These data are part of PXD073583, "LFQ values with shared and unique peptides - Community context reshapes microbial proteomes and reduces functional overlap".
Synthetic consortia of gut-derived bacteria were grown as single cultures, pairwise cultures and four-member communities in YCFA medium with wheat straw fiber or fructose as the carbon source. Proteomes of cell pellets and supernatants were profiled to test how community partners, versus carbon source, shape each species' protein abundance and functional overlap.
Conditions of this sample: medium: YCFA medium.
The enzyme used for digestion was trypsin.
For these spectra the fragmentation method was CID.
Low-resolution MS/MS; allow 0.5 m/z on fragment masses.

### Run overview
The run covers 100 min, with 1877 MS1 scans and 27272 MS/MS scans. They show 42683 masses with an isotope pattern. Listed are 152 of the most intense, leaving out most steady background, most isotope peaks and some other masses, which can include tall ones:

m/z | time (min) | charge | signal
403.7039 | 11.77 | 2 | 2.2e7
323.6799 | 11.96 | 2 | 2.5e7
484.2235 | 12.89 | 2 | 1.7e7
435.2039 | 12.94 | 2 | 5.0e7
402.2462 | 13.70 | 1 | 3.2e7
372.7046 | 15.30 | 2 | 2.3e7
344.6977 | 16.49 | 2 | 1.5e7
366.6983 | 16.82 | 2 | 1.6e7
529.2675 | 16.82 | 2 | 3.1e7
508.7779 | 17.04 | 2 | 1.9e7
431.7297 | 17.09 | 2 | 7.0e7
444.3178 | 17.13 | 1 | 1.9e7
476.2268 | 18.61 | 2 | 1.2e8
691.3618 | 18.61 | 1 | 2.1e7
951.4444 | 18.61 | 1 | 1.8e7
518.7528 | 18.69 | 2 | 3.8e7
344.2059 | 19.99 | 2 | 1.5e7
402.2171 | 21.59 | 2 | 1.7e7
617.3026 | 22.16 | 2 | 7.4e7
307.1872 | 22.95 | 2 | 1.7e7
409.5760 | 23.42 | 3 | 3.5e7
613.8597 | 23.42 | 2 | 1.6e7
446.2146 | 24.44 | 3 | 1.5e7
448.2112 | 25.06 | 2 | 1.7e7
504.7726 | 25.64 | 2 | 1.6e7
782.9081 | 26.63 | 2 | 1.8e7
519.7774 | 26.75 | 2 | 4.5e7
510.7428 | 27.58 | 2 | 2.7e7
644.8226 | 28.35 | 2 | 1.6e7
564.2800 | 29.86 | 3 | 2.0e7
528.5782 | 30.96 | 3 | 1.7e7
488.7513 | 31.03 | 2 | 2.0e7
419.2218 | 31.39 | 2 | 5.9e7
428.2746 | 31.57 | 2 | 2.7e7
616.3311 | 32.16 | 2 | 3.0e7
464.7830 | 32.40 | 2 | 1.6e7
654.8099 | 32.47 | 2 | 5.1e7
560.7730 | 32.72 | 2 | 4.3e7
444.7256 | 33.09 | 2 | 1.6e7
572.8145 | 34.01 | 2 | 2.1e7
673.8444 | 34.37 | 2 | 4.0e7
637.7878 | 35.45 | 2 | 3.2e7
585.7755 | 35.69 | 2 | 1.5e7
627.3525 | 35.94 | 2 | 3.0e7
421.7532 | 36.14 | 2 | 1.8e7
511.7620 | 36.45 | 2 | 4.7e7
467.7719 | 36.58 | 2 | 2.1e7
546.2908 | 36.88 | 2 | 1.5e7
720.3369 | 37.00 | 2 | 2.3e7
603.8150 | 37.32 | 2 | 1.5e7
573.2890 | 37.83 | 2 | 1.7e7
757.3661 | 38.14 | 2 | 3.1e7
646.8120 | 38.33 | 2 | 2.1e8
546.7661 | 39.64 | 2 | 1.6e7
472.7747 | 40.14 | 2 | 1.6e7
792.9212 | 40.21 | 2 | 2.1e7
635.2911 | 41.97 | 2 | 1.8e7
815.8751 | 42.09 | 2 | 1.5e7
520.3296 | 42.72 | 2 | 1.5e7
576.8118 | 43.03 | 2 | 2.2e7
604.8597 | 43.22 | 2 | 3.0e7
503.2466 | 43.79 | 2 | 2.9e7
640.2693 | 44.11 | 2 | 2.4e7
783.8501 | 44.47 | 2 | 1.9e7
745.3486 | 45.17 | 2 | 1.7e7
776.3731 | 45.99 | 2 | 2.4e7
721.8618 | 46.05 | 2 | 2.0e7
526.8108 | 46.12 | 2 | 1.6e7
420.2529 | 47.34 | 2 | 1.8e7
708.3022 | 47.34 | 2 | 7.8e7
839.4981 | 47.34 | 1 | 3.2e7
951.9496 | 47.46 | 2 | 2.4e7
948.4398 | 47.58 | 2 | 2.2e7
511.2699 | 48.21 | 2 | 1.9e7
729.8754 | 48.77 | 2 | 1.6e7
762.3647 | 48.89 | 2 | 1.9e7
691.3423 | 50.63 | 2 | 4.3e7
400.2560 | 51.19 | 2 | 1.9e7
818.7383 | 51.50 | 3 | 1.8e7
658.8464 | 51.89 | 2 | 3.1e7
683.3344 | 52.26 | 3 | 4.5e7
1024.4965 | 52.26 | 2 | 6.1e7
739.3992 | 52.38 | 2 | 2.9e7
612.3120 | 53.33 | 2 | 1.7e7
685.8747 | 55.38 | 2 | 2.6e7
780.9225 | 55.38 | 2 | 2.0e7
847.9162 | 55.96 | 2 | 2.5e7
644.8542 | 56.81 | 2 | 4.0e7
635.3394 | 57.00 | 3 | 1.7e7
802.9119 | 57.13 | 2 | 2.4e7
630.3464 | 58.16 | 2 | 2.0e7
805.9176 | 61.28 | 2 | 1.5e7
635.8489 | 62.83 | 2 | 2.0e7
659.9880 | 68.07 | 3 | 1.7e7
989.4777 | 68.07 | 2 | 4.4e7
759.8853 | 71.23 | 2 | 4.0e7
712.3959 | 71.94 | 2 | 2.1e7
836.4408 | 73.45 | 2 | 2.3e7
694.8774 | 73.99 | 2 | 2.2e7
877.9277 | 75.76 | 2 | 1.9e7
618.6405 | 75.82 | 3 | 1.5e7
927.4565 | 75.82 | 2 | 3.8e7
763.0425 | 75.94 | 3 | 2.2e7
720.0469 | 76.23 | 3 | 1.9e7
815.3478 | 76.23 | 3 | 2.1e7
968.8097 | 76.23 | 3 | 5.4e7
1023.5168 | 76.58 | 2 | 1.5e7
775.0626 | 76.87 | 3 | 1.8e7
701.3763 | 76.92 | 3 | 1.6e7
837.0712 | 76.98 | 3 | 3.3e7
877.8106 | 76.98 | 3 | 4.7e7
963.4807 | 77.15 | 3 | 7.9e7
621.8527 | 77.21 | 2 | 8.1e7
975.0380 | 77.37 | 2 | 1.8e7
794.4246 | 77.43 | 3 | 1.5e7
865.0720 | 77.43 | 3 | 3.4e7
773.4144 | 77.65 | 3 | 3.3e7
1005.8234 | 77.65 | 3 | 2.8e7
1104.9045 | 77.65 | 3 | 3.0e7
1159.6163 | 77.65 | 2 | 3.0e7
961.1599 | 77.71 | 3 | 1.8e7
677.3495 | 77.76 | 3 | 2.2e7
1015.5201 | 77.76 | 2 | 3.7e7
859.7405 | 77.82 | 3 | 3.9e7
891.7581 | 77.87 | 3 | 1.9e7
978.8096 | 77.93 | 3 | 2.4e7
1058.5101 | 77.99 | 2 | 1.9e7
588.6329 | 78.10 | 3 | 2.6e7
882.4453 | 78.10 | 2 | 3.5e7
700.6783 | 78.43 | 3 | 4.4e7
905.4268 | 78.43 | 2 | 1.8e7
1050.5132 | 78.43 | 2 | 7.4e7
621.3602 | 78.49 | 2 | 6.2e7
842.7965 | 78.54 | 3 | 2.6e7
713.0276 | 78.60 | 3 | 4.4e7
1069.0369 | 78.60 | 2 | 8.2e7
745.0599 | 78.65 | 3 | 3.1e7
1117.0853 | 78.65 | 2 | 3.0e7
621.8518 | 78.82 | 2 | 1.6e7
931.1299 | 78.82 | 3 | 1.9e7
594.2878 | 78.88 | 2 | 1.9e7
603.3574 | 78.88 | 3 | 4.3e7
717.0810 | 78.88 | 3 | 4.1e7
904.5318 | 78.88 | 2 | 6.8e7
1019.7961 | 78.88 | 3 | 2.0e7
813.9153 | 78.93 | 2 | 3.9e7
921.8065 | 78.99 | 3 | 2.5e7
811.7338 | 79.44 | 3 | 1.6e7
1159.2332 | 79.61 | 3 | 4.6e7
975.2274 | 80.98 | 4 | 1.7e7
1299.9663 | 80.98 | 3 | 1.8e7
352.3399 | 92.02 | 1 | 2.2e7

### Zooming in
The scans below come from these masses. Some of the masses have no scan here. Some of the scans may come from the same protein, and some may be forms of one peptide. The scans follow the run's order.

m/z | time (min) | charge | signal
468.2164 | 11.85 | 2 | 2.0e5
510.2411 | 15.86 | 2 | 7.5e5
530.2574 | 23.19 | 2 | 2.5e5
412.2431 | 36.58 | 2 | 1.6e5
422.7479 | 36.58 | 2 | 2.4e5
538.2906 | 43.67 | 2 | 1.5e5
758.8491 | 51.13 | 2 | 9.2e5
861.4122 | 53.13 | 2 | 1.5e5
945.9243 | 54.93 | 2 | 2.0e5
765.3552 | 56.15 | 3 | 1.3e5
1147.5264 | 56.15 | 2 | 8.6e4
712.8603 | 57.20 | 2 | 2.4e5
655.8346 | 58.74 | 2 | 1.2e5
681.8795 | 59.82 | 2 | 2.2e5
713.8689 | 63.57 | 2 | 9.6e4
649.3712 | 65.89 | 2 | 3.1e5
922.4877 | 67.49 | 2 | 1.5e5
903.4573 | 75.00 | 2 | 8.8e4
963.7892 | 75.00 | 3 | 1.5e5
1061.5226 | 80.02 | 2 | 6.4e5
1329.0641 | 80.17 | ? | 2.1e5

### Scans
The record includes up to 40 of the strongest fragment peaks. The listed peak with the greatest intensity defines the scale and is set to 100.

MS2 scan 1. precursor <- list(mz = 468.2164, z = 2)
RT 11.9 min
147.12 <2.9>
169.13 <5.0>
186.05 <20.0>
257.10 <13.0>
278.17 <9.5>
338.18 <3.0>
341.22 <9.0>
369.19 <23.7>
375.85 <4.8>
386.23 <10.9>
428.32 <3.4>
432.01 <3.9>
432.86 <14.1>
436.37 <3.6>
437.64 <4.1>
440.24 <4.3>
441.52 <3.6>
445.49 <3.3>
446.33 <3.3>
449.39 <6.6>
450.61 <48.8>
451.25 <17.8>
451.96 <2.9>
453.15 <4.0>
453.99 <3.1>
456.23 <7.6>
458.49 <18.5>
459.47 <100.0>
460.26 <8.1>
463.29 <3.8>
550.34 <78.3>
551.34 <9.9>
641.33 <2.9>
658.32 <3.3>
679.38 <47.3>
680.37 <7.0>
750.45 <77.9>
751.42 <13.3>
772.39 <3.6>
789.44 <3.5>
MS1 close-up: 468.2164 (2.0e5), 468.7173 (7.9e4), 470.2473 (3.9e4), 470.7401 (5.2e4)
ID: ANAESGQMK [99%]
Ion assignments: 147.12 = y1 | 169.13 = b2-NH3 | 186.05 = b2 | 257.10 = b3 | 278.17 = y2 | 369.19 = b4-NH3 | 375.85 = y7^2 | 386.23 = b4 | 432.86 = y8^2 | 456.23 = b5-NH3 | 459.47 = precursor-H2O^2 | 463.29 = y4 | 550.34 = y5 | 551.34 = y5 isotope | 641.33 = b7-NH3 | 658.32 = b7 | 679.38 = y6 | 680.37 = y6 isotope | 750.45 = y7 | 751.42 = y7 isotope | 772.39 = b8-NH3 | 789.44 = b8

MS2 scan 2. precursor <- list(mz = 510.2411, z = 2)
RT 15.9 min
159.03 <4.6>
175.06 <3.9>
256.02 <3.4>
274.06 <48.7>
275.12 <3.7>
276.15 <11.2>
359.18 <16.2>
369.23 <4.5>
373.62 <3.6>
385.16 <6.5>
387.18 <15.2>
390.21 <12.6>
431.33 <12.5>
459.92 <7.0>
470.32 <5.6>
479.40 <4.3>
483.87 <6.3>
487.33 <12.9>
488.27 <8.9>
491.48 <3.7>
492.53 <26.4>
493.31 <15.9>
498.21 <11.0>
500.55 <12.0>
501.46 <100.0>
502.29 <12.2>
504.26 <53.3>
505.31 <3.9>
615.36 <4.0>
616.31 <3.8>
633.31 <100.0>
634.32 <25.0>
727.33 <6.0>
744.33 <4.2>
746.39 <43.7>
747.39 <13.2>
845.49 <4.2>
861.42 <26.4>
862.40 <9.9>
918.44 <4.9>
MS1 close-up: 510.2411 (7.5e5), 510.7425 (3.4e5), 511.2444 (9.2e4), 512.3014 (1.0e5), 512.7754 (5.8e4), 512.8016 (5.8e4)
ID: TGDLENNTR [99%]
Ion assignments: 159.03 = b2 | 175.06 = y1 | 256.02 = b3-H2O | 274.06 = b3 | 276.15 = y2 | 359.18 = a4 | 369.23 = b4-H2O | 373.62 = y6^2 | 387.18 = b4 | 390.21 = y3 | 431.33 = y7^2 | 459.92 = y8^2 | 498.21 = b5-H2O | 501.46 = precursor-H2O^2 | 504.26 = y4 | 505.31 = y4 isotope | 615.36 = y5-H2O | 633.31 = y5 | 634.32 = y5 isotope | 727.33 = b7-NH3 | 744.33 = b7 | 746.39 = y6 | 747.39 = y6 isotope | 845.49 = b8 | 861.42 = y7 | 862.40 = y7 isotope | 918.44 = y8

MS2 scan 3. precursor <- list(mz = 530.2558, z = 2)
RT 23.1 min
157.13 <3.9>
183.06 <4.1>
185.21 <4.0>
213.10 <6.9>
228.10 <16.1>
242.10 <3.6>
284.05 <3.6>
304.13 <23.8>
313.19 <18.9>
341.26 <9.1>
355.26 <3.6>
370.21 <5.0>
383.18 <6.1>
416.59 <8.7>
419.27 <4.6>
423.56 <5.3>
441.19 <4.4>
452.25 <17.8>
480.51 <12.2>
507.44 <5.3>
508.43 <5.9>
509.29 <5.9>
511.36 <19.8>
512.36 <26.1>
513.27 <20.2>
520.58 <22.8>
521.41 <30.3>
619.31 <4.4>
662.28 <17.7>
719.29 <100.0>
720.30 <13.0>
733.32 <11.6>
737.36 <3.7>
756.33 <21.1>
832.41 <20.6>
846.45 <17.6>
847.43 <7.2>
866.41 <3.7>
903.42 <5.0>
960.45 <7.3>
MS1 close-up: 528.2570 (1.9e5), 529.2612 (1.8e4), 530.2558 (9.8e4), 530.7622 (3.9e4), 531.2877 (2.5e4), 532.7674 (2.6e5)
ID: VGALGQDDER [99%]
Ion assignments: 228.10 = b3 | 304.13 = y2 | 313.19 = a4 | 341.26 = b4 | 370.21 = a5 | 416.59 = y7^2 | 419.27 = y3 | 452.25 = y8^2 | 508.43 = b6-H2O | 521.41 = precursor-H2O^2 | 662.28 = y5 | 719.29 = y6 | 720.30 = y6 isotope | 756.33 = b8 | 832.41 = y7 | 903.42 = y8 | 960.45 = y9

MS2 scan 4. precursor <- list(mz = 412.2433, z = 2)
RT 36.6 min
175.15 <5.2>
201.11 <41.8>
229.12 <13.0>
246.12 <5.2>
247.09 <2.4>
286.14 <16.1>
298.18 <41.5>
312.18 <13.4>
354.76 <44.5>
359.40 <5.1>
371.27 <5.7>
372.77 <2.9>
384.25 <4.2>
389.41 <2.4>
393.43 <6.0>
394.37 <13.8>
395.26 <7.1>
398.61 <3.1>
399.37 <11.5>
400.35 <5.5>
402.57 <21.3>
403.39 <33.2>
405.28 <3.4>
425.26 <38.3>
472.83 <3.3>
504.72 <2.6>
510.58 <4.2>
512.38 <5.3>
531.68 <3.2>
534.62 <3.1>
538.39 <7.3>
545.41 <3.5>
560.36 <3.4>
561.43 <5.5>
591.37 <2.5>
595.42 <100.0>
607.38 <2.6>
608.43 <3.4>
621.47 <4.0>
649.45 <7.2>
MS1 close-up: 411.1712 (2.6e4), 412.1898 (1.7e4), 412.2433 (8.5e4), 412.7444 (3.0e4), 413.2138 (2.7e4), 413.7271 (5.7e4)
ID: DIGLLHR [99%]
Ion assignments: 175.15 = y1 | 201.11 = a2 | 229.12 = b2 | 286.14 = b3 | 298.18 = y5^2 | 312.18 = y2 | 354.76 = y6^2 | 371.27 = a4 | 399.37 = b4 | 403.39 = precursor-H2O^2 | 425.26 = y3 | 512.38 = b5 | 538.39 = y4 | 595.42 = y5 | 649.45 = b6

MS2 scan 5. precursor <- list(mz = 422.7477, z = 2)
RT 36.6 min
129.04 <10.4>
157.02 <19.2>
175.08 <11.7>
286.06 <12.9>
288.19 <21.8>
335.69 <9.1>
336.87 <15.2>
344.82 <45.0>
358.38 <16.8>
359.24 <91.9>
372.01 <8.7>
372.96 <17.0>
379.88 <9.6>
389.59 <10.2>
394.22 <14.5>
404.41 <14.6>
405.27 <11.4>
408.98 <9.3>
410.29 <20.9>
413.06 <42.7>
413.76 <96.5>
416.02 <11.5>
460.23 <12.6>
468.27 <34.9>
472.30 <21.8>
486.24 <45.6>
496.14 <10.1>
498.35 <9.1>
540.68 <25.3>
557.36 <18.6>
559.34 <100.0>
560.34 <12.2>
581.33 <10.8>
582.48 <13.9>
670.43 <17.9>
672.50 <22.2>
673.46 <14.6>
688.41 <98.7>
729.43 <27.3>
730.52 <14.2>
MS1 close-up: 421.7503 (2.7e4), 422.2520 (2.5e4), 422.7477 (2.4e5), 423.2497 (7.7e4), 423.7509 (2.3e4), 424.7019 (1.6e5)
ID: GVESIALR [99%]
Ion assignments: 129.04 = a2 | 157.02 = b2 | 175.08 = y1 | 286.06 = b3 | 288.19 = y2 | 344.82 = y6^2 | 359.24 = y3 | 394.22 = y7^2 | 413.76 = precursor-H2O^2 | 468.27 = b5-H2O | 472.30 = y4 | 486.24 = b5 | 557.36 = b6 | 559.34 = y5 | 560.34 = y5 isotope | 670.43 = b7 | 688.41 = y6

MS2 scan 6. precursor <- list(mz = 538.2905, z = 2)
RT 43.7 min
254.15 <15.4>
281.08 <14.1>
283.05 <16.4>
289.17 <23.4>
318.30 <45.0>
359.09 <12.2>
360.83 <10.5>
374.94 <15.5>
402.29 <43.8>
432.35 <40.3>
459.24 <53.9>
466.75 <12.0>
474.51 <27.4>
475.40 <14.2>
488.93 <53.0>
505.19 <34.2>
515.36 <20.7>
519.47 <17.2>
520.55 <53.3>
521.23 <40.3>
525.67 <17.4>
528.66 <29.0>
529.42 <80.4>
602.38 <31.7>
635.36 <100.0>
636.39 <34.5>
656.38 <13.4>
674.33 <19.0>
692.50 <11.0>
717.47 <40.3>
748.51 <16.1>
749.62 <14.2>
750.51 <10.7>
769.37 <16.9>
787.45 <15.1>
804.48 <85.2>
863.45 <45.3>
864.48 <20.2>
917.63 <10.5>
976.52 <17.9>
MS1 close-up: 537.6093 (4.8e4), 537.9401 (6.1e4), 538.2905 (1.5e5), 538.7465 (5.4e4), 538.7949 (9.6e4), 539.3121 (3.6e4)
ID: GTISDSILNR [99%]
Ion assignments: 254.15 = b3-H2O | 289.17 = y2 | 359.09 = b4 or y6^2 | 402.29 = y3 | 459.24 = y8^2 | 515.36 = y4 | 529.42 = precursor-H2O^2 | 602.38 = y5 | 656.38 = b7-H2O | 674.33 = b7 | 717.47 = y6 | 769.37 = b8-H2O | 787.45 = b8 | 804.48 = y7 | 917.63 = y8

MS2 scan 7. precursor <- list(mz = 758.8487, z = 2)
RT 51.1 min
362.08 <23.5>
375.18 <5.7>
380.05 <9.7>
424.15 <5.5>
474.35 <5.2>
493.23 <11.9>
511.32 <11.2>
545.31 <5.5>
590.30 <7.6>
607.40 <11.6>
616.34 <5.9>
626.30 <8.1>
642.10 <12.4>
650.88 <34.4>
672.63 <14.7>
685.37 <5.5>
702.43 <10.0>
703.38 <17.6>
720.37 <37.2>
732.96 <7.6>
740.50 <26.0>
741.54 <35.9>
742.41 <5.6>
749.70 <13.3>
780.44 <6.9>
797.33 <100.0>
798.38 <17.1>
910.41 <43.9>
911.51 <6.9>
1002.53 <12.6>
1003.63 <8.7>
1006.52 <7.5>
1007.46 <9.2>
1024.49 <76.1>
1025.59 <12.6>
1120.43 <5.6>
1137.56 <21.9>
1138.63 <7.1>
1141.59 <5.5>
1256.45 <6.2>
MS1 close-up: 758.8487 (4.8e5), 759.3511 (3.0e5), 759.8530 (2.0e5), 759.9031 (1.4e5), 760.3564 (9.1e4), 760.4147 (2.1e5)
ID: DTYLNLGNDSYNK [99%]
Ion assignments: 362.08 = b3-H2O | 380.05 = b3 | 424.15 = y3 | 493.23 = b4 | 511.32 = y4 | 590.30 = b5-NH3 | 607.40 = b5 | 626.30 = y5 | 650.88 = y11^2 | 702.43 = b6-H2O | 703.38 = b6-NH3 | 720.37 = b6 | 740.50 = y6 | 749.70 = precursor-H2O^2 | 780.44 = y7-NH3 | 797.33 = y7 | 798.38 = y7 isotope | 910.41 = y8 | 911.51 = y8 isotope | 1007.46 = y9-NH3 | 1024.49 = y9 | 1025.59 = y9 isotope | 1137.56 = y10 | 1138.63 = y10 isotope | 1256.45 = b11

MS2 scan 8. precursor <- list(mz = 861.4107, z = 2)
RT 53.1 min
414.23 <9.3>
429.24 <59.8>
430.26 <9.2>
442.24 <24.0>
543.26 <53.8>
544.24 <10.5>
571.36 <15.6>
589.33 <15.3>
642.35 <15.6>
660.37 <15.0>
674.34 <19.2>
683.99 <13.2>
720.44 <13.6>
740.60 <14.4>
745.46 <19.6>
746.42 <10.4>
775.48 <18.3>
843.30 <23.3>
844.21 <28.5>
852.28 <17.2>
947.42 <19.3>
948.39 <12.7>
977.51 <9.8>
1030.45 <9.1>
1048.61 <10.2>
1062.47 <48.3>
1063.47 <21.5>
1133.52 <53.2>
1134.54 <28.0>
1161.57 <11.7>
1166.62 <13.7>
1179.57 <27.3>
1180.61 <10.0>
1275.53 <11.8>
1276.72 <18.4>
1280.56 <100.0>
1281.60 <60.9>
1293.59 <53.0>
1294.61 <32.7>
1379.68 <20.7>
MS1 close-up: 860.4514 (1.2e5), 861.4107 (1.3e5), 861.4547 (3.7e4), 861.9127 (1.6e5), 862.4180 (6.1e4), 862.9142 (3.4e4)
ID: TGALVFADSDAMNPNAK [99%]
Ion assignments: 414.23 = a5 | 429.24 = y4 | 430.26 = y4 isotope | 442.24 = b5 | 543.26 = y5 | 544.24 = y5 isotope | 571.36 = b6-H2O | 589.33 = b6 | 642.35 = b7-H2O | 660.37 = b7 | 674.34 = y6 | 745.46 = y7 | 746.42 = y7 isotope | 775.48 = b8 | 852.28 = precursor-H2O^2 | 947.42 = y9 | 948.39 = y9 isotope | 977.51 = b10 | 1030.45 = b11-H2O | 1048.61 = b11 | 1062.47 = y10 | 1063.47 = y10 isotope | 1133.52 = y11 | 1134.54 = y11 isotope | 1161.57 = b12-H2O | 1179.57 = b12 | 1180.61 = b12 isotope | 1275.53 = b13-H2O | 1280.56 = y12 | 1281.60 = y12 isotope | 1293.59 = b13 | 1294.61 = b13 isotope | 1379.68 = y13

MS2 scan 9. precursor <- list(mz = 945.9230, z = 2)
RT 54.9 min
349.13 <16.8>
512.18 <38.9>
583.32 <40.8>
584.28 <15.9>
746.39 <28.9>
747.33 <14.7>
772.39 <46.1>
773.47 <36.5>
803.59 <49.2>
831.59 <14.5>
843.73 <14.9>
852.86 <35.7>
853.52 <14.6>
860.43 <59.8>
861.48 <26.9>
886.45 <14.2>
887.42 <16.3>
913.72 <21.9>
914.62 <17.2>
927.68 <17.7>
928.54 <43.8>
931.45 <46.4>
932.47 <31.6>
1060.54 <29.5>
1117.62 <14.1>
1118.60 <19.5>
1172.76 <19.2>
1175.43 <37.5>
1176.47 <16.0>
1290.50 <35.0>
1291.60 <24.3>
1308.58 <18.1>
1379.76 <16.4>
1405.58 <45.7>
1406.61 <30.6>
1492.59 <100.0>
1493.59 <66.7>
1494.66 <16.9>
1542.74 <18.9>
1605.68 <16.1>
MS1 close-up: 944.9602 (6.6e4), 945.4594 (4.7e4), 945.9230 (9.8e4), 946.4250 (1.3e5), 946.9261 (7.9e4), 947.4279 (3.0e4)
ID: VSVLSDDDEANYAYAMK [99%]
Ion assignments: 349.13 = y3 | 512.18 = y4 | 583.32 = y5 | 584.28 = y5 isotope | 746.39 = y6 | 747.33 = y6 isotope | 803.59 = y14^2 | 831.59 = b8 | 852.86 = y15^2 | 860.43 = y7 | 861.48 = y7 isotope | 887.42 = y16-H2O^2 | 931.45 = y8 | 932.47 = y8 isotope | 1060.54 = y9 | 1175.43 = y10 | 1176.47 = y10 isotope | 1290.50 = y11 | 1308.58 = b12 | 1379.76 = b13 | 1405.58 = y12 | 1406.61 = y12 isotope | 1492.59 = y13 | 1493.59 = y13 isotope | 1542.74 = b14 | 1605.68 = y14

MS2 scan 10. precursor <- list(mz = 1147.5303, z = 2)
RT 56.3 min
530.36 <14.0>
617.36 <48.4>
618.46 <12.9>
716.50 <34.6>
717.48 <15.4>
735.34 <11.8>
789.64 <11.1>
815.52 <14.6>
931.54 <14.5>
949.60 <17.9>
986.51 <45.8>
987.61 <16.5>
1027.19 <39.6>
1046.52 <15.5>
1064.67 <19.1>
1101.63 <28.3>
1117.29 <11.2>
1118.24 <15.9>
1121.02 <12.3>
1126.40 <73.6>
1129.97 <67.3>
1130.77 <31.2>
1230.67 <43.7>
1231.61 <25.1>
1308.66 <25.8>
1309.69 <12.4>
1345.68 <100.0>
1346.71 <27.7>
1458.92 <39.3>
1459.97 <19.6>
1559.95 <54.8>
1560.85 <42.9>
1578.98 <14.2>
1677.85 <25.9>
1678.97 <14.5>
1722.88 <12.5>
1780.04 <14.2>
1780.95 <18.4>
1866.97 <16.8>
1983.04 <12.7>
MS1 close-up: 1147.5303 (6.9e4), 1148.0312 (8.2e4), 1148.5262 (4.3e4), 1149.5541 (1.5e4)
ID: IQADSGYTLDEDGNVVSGYYK [99%]
Ion assignments: 530.36 = y4 | 617.36 = y5 | 618.46 = y5 isotope | 716.50 = y6 | 735.34 = b7 | 815.52 = y7 | 931.54 = b9-H2O | 949.60 = b9 | 986.51 = y9 | 987.61 = y9 isotope | 1027.19 = y19^2 | 1046.52 = b10-H2O | 1064.67 = b10 | 1101.63 = y10 | 1230.67 = y11 | 1231.61 = y11 isotope | 1308.66 = b12 | 1309.69 = b12 isotope | 1345.68 = y12 | 1346.71 = y12 isotope | 1458.92 = y13 | 1459.97 = y13 isotope | 1559.95 = y14 | 1560.85 = y14 isotope | 1578.98 = b15 | 1677.85 = b16 | 1678.97 = b16 isotope | 1722.88 = y15 | 1780.04 = y16 | 1780.95 = y16 isotope | 1866.97 = y17

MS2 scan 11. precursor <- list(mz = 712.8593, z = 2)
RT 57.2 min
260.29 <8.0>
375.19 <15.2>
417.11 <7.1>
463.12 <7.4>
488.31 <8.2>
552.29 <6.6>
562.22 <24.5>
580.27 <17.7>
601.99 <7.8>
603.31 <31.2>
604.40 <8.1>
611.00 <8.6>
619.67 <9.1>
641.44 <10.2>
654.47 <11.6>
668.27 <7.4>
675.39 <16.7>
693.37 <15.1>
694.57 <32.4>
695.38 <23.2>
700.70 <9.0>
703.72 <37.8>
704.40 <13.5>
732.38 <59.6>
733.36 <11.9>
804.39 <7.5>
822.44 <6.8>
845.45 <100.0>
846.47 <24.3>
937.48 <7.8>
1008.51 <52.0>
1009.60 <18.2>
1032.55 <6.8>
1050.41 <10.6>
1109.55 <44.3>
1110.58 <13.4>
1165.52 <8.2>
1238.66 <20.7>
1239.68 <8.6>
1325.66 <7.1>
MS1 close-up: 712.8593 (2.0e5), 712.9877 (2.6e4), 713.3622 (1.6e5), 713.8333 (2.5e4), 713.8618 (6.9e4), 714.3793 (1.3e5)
ID: VSETYLEDIDLK [99%]
Ion assignments: 260.29 = y2 | 375.19 = y3 | 417.11 = b4 | 488.31 = y4 | 552.29 = a5 | 562.22 = b5-H2O | 580.27 = b5 | 603.31 = y5 | 604.40 = y5 isotope | 611.00 = y10-H2O^2 | 619.67 = y10^2 | 654.47 = y11-H2O^2 | 675.39 = b6-H2O | 693.37 = b6 | 703.72 = precursor-H2O^2 | 732.38 = y6 | 733.36 = y6 isotope | 804.39 = b7-H2O | 822.44 = b7 | 845.45 = y7 | 846.47 = y7 isotope | 937.48 = b8 | 1008.51 = y8 | 1009.60 = y8 isotope | 1032.55 = b9-H2O | 1050.41 = b9 | 1109.55 = y9 | 1110.58 = y9 isotope | 1165.52 = b10 | 1238.66 = y10 | 1239.68 = y10 isotope | 1325.66 = y11

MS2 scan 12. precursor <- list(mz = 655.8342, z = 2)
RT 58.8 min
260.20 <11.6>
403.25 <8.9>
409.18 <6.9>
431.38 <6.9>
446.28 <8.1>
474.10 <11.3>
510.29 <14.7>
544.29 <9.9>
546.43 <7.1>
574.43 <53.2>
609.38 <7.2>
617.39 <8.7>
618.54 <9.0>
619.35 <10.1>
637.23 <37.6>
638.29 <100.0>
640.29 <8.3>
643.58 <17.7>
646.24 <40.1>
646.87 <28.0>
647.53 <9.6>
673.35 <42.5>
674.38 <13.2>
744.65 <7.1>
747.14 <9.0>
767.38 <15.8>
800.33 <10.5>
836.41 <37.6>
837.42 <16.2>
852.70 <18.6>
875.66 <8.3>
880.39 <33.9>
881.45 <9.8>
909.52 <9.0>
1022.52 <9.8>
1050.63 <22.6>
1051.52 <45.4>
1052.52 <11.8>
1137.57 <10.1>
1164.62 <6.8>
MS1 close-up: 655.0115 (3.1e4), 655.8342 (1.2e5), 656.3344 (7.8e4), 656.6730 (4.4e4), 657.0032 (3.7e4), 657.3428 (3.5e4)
ID: YPGLLDNYDIK [99%]
Ion assignments: 260.20 = y2 | 403.25 = a4 | 431.38 = b4 | 544.29 = b5 | 574.43 = y10^2 | 646.87 = precursor-H2O^2 | 767.38 = y6 | 880.39 = y7 | 881.45 = y7 isotope | 1050.63 = y9 | 1051.52 = b9 | 1052.52 = b9 isotope | 1164.62 = b10

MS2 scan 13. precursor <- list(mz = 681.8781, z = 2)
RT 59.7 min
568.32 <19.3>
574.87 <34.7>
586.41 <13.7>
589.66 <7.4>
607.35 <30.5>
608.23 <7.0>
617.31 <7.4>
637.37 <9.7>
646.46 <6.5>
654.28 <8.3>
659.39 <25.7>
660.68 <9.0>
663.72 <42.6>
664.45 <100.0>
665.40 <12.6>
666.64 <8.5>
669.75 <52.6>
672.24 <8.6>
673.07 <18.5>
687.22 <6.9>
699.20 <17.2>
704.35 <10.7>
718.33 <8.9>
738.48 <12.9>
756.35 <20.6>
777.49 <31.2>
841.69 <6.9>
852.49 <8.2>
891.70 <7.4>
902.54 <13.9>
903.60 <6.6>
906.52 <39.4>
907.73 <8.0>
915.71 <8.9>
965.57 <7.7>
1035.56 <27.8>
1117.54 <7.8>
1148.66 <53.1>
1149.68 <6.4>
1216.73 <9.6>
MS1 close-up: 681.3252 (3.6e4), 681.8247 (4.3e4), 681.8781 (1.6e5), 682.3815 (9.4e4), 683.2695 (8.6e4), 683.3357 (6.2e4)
ID: TILEELGPTYVK [99%]
Ion assignments: 568.32 = b5-H2O | 574.87 = y10^2 | 586.41 = b5 | 607.35 = y5 | 608.23 = y5 isotope | 646.46 = y6-H2O | 664.45 = y6 | 665.40 = y6 isotope | 673.07 = precursor-H2O^2 | 738.48 = b7-H2O | 756.35 = b7 | 777.49 = y7 | 906.52 = y8 | 1035.56 = y9 | 1117.54 = b10 | 1148.66 = y10 | 1149.68 = y10 isotope | 1216.73 = b11

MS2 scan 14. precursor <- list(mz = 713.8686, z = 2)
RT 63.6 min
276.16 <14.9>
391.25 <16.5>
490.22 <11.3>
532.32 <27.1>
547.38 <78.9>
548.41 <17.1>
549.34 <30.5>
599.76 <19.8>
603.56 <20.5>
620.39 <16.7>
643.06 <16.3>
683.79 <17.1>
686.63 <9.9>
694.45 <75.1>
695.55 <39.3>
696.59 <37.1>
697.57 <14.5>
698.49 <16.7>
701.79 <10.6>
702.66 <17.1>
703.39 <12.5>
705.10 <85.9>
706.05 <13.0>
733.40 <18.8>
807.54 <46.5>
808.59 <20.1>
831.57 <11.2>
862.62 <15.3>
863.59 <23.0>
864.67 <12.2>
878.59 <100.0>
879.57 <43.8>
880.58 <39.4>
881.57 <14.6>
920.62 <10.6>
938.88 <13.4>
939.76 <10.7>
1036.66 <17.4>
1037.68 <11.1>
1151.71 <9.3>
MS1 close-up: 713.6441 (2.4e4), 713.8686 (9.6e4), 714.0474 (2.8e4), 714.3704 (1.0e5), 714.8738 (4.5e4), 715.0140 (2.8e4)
ID: GYTNIALFGVDTR [99%]
Ion assignments: 276.16 = y2 | 391.25 = y3 | 490.22 = y4 | 532.32 = b5-NH3 | 547.38 = y5 | 548.41 = y5 isotope | 549.34 = b5 | 620.39 = b6 | 694.45 = y6 | 695.55 = y6 isotope | 705.10 = precursor-H2O^2 | 733.40 = b7 | 807.54 = y7 | 808.59 = y7 isotope | 862.62 = b8-H2O | 863.59 = b8-NH3 | 864.67 = b8-NH3 isotope | 878.59 = y8 | 879.57 = y8 isotope | 920.62 = b9-NH3 | 1036.66 = b10 | 1037.68 = b10 isotope | 1151.71 = b11

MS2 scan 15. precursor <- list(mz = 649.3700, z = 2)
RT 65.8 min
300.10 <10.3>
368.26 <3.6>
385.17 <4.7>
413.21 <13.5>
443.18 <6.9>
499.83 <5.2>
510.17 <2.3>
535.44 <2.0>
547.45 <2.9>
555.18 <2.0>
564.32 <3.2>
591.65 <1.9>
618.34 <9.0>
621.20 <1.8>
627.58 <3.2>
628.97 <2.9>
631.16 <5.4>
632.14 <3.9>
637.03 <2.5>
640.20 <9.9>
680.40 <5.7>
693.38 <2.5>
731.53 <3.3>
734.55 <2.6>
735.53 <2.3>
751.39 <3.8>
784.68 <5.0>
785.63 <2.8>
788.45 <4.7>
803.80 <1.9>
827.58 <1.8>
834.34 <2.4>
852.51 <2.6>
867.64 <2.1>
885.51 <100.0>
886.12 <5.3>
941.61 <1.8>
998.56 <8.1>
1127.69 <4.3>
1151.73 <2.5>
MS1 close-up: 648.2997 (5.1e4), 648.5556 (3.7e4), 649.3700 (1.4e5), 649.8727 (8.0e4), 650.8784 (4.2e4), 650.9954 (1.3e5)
ID: GIELPGLATDALK [99%]
Ion assignments: 300.10 = b3 | 385.17 = a4 | 413.21 = b4 | 443.18 = y9^2 | 499.83 = y10^2 | 510.17 = b5 | 547.45 = y5 | 564.32 = y11^2 | 618.34 = y6 | 640.20 = precursor-H2O^2 | 680.40 = b7 | 731.53 = y7 | 751.39 = b8 | 788.45 = y8 | 852.51 = b9 | 867.64 = y9-H2O | 885.51 = y9 | 998.56 = y10 | 1127.69 = y11 | 1151.73 = b12

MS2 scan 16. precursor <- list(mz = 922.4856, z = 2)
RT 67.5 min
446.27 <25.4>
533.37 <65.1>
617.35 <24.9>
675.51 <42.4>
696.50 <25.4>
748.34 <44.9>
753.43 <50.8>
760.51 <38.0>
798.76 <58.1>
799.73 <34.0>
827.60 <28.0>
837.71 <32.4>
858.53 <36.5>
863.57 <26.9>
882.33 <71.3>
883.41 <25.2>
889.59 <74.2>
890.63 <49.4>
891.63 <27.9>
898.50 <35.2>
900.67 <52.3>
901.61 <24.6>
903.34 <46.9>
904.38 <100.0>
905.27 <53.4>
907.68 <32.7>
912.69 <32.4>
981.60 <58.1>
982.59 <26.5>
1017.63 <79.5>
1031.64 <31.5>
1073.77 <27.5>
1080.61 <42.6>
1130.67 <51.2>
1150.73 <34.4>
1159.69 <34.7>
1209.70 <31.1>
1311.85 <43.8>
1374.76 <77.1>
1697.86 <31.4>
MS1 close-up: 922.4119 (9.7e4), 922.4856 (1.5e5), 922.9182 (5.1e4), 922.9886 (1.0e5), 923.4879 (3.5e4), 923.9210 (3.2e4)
ID: VAISVDELQENISAEVK [99%]
Ion assignments: 446.27 = y4 | 533.37 = y5 | 696.50 = b7-H2O | 760.51 = y7 | 827.60 = b8 | 837.71 = y15^2 | 889.59 = y8 | 890.63 = y8 isotope | 1017.63 = y9 | 1130.67 = y10 | 1311.85 = b12 | 1374.76 = y12 | 1697.86 = b16

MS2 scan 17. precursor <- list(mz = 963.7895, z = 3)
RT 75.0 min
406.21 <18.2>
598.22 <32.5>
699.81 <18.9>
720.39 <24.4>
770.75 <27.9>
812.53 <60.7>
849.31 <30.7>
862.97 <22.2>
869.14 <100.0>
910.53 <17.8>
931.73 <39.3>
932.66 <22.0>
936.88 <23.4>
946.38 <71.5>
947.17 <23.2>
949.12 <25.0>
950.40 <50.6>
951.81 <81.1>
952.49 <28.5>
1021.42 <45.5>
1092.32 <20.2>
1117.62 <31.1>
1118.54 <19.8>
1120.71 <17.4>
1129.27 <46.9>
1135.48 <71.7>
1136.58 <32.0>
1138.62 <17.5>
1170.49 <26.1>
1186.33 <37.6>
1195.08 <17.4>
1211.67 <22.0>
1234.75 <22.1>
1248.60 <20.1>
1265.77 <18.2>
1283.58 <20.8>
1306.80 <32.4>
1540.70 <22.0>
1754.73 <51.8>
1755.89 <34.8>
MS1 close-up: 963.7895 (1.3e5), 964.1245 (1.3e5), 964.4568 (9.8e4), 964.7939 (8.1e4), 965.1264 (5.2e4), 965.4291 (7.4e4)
ID: QIGANMPDDEVIDAATINATENSIGAMK [90%]
Ion assignments: 406.21 = y4 | 598.22 = b6-NH3 | 699.81 = b13^2 | 720.39 = y7 | 770.75 = b15^2 | 812.53 = b16-H2O^2 | 849.31 = y8 | 869.14 = b17-H2O^2 | 950.40 = y9 | 1021.42 = y10 | 1135.48 = y11 | 1136.58 = y11 isotope | 1170.49 = b11 | 1186.33 = b23^2 | 1248.60 = y12 | 1283.58 = b12 | 1306.80 = b26^2 | 1540.70 = b15 | 1754.73 = b17 | 1755.89 = b17 isotope

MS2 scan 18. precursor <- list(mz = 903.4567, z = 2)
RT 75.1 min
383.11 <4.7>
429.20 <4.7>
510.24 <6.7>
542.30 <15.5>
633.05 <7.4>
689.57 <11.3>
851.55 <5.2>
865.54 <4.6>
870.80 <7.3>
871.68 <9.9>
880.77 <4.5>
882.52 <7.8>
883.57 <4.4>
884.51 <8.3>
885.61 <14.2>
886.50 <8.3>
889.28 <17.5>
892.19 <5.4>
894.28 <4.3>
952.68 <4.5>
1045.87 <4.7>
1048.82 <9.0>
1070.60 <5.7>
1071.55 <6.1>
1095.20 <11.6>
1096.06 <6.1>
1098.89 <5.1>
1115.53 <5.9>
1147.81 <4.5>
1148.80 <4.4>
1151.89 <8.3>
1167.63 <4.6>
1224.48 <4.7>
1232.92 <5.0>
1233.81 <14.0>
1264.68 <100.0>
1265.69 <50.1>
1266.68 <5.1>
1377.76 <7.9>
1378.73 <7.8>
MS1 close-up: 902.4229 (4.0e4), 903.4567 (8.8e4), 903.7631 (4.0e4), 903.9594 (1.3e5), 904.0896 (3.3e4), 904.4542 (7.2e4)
ID: EADILPSQTELVMFGR [90%]
Ion assignments: 429.20 = b4 | 510.24 = y4 | 542.30 = b5 | 633.05 = y11^2 | 689.57 = y12^2 | 851.55 = y7 | 1167.63 = y10 | 1264.68 = y11 | 1265.69 = y11 isotope | 1377.76 = y12 | 1378.73 = y12 isotope

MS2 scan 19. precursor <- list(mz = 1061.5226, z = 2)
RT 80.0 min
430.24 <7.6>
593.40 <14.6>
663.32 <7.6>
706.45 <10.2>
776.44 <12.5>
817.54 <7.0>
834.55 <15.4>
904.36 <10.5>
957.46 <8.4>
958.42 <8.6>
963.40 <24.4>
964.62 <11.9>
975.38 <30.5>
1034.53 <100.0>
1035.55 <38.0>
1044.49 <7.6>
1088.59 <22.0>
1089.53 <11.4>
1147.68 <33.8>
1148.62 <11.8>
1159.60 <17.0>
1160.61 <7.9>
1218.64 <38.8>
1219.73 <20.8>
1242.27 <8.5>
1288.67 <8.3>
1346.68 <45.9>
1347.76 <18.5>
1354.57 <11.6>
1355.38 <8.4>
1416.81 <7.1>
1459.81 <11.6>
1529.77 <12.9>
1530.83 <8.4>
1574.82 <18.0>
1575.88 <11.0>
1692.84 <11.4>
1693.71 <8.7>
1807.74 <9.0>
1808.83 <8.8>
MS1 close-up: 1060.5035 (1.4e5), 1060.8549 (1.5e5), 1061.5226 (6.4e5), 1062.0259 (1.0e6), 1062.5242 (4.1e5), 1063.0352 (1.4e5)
ID: DLDGFDIQAIAEQIYDPAK [99%]
Ion assignments: 430.24 = y4 | 593.40 = y5 | 663.32 = b6 | 706.45 = y6 | 776.44 = b7 | 817.54 = y7-NH3 | 834.55 = y7 | 904.36 = b8 | 957.46 = b9-H2O | 958.42 = b9-NH3 | 963.40 = y8 | 975.38 = b9 | 1034.53 = y9 | 1035.55 = y9 isotope | 1088.59 = b10 | 1089.53 = b10 isotope | 1147.68 = y10 | 1148.62 = y10 isotope | 1159.60 = b11 | 1160.61 = b11 isotope | 1218.64 = y11 | 1219.73 = y11 isotope | 1288.67 = b12 | 1346.68 = y12 | 1347.76 = y12 isotope | 1416.81 = b13 | 1459.81 = y13 | 1529.77 = b14 | 1530.83 = b14 isotope | 1574.82 = y14 | 1575.88 = y14 isotope | 1692.84 = b15 | 1693.71 = b15 isotope | 1807.74 = b16 | 1808.83 = b16 isotope

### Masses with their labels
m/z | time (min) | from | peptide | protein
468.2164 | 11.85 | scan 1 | ANAESGQMK | Transcriptional attenuator, LytR family (A0A1M6A095)
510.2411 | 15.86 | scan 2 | TGDLENNTR | Transcriptional attenuator, LytR family (A0A1M6A095)
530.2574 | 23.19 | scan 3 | VGALGQDDER | TrkA-N domain-containing protein (A0A1M6CPB6)
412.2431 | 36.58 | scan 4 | DIGLLHR | Ubiquinone biosynthesis protein (A0A1M5YSX0)
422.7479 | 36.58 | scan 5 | GVESIALR | Ubiquinone biosynthesis protein (A0A1M5YSX0)
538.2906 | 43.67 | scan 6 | GTISDSILNR | TrkA-N domain-containing protein (A0A1M6CPB6)
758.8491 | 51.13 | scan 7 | DTYLNLGNDSYNK | Transcriptional attenuator, LytR family (A0A1M6A095)
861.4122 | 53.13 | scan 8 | TGALVFADSDAMNPNAK | TrkA-N domain-containing protein (A0A1M6CPB6)
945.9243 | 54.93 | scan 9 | VSVLSDDDEANYAYAMK | TrkA-N domain-containing protein (A0A1M6CPB6)
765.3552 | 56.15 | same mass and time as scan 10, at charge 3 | IQADSGYTLDEDGNVVSGYYK | Transcriptional attenuator, LytR family (A0A1M6A095)
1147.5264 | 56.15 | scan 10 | IQADSGYTLDEDGNVVSGYYK | Transcriptional attenuator, LytR family (A0A1M6A095)
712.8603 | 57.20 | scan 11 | VSETYLEDIDLK | Ubiquinone biosynthesis protein (A0A1M5YSX0)
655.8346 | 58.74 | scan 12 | YPGLLDNYDIK | TrkA-N domain-containing protein (A0A1M6CPB6)
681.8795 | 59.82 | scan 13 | TILEELGPTYVK | Ubiquinone biosynthesis protein (A0A1M5YSX0)
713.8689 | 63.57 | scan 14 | GYTNIALFGVDTR | Transcriptional attenuator, LytR family (A0A1M6A095)
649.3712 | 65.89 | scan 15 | GIELPGLATDALK | Ubiquinone biosynthesis protein (A0A1M5YSX0)
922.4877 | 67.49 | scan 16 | VAISVDELQENISAEVK | Transcriptional attenuator, LytR family (A0A1M6A095)
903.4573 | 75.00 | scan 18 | EADILPSQTELVMFGR | TrkA-N domain-containing protein (A0A1M6CPB6)
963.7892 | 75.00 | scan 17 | QIGANMPDDEVIDAATINATENSIGAMK | DUF4367 domain-containing protein (A0A1M6CNY1)
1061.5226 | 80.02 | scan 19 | DLDGFDIQAIAEQIYDPAK | DUF4367 domain-containing protein (A0A1M6CNY1)
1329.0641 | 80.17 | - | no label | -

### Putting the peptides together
- Scans 1, 2, 7, 10, 14 and 16: 6 peptides of Transcriptional attenuator, LytR family (SAMN02745229_02852, A0A1M6A095, Butyrivibrio fibrisolvens). These scans cover residues 61-108, 132-144 and 363-383 of its 523 residues.
- Scans 3, 6, 8, 9, 12 and 18: 6 peptides of TrkA-N domain-containing protein (SAMN02745229_03373, A0A1M6CPB6, Butyrivibrio fibrisolvens). These scans cover residues 167-193, 209-225, 232-247, 351-361 and 495-504 of its 604 residues.
- Scans 4, 5, 11, 13 and 15: 5 peptides of Ubiquinone biosynthesis protein (SAMN02745229_01669, A0A1M5YSX0, Butyrivibrio fibrisolvens). These scans cover residues 39-50, 144-150, 301-308, 406-417 and 434-446 of its 540 residues.
- Scans 17 and 19: 2 peptides of DUF4367 domain-containing protein (SAMN02745229_03366, A0A1M6CNY1, Butyrivibrio fibrisolvens). These scans cover residues 176-222 of its 393 residues.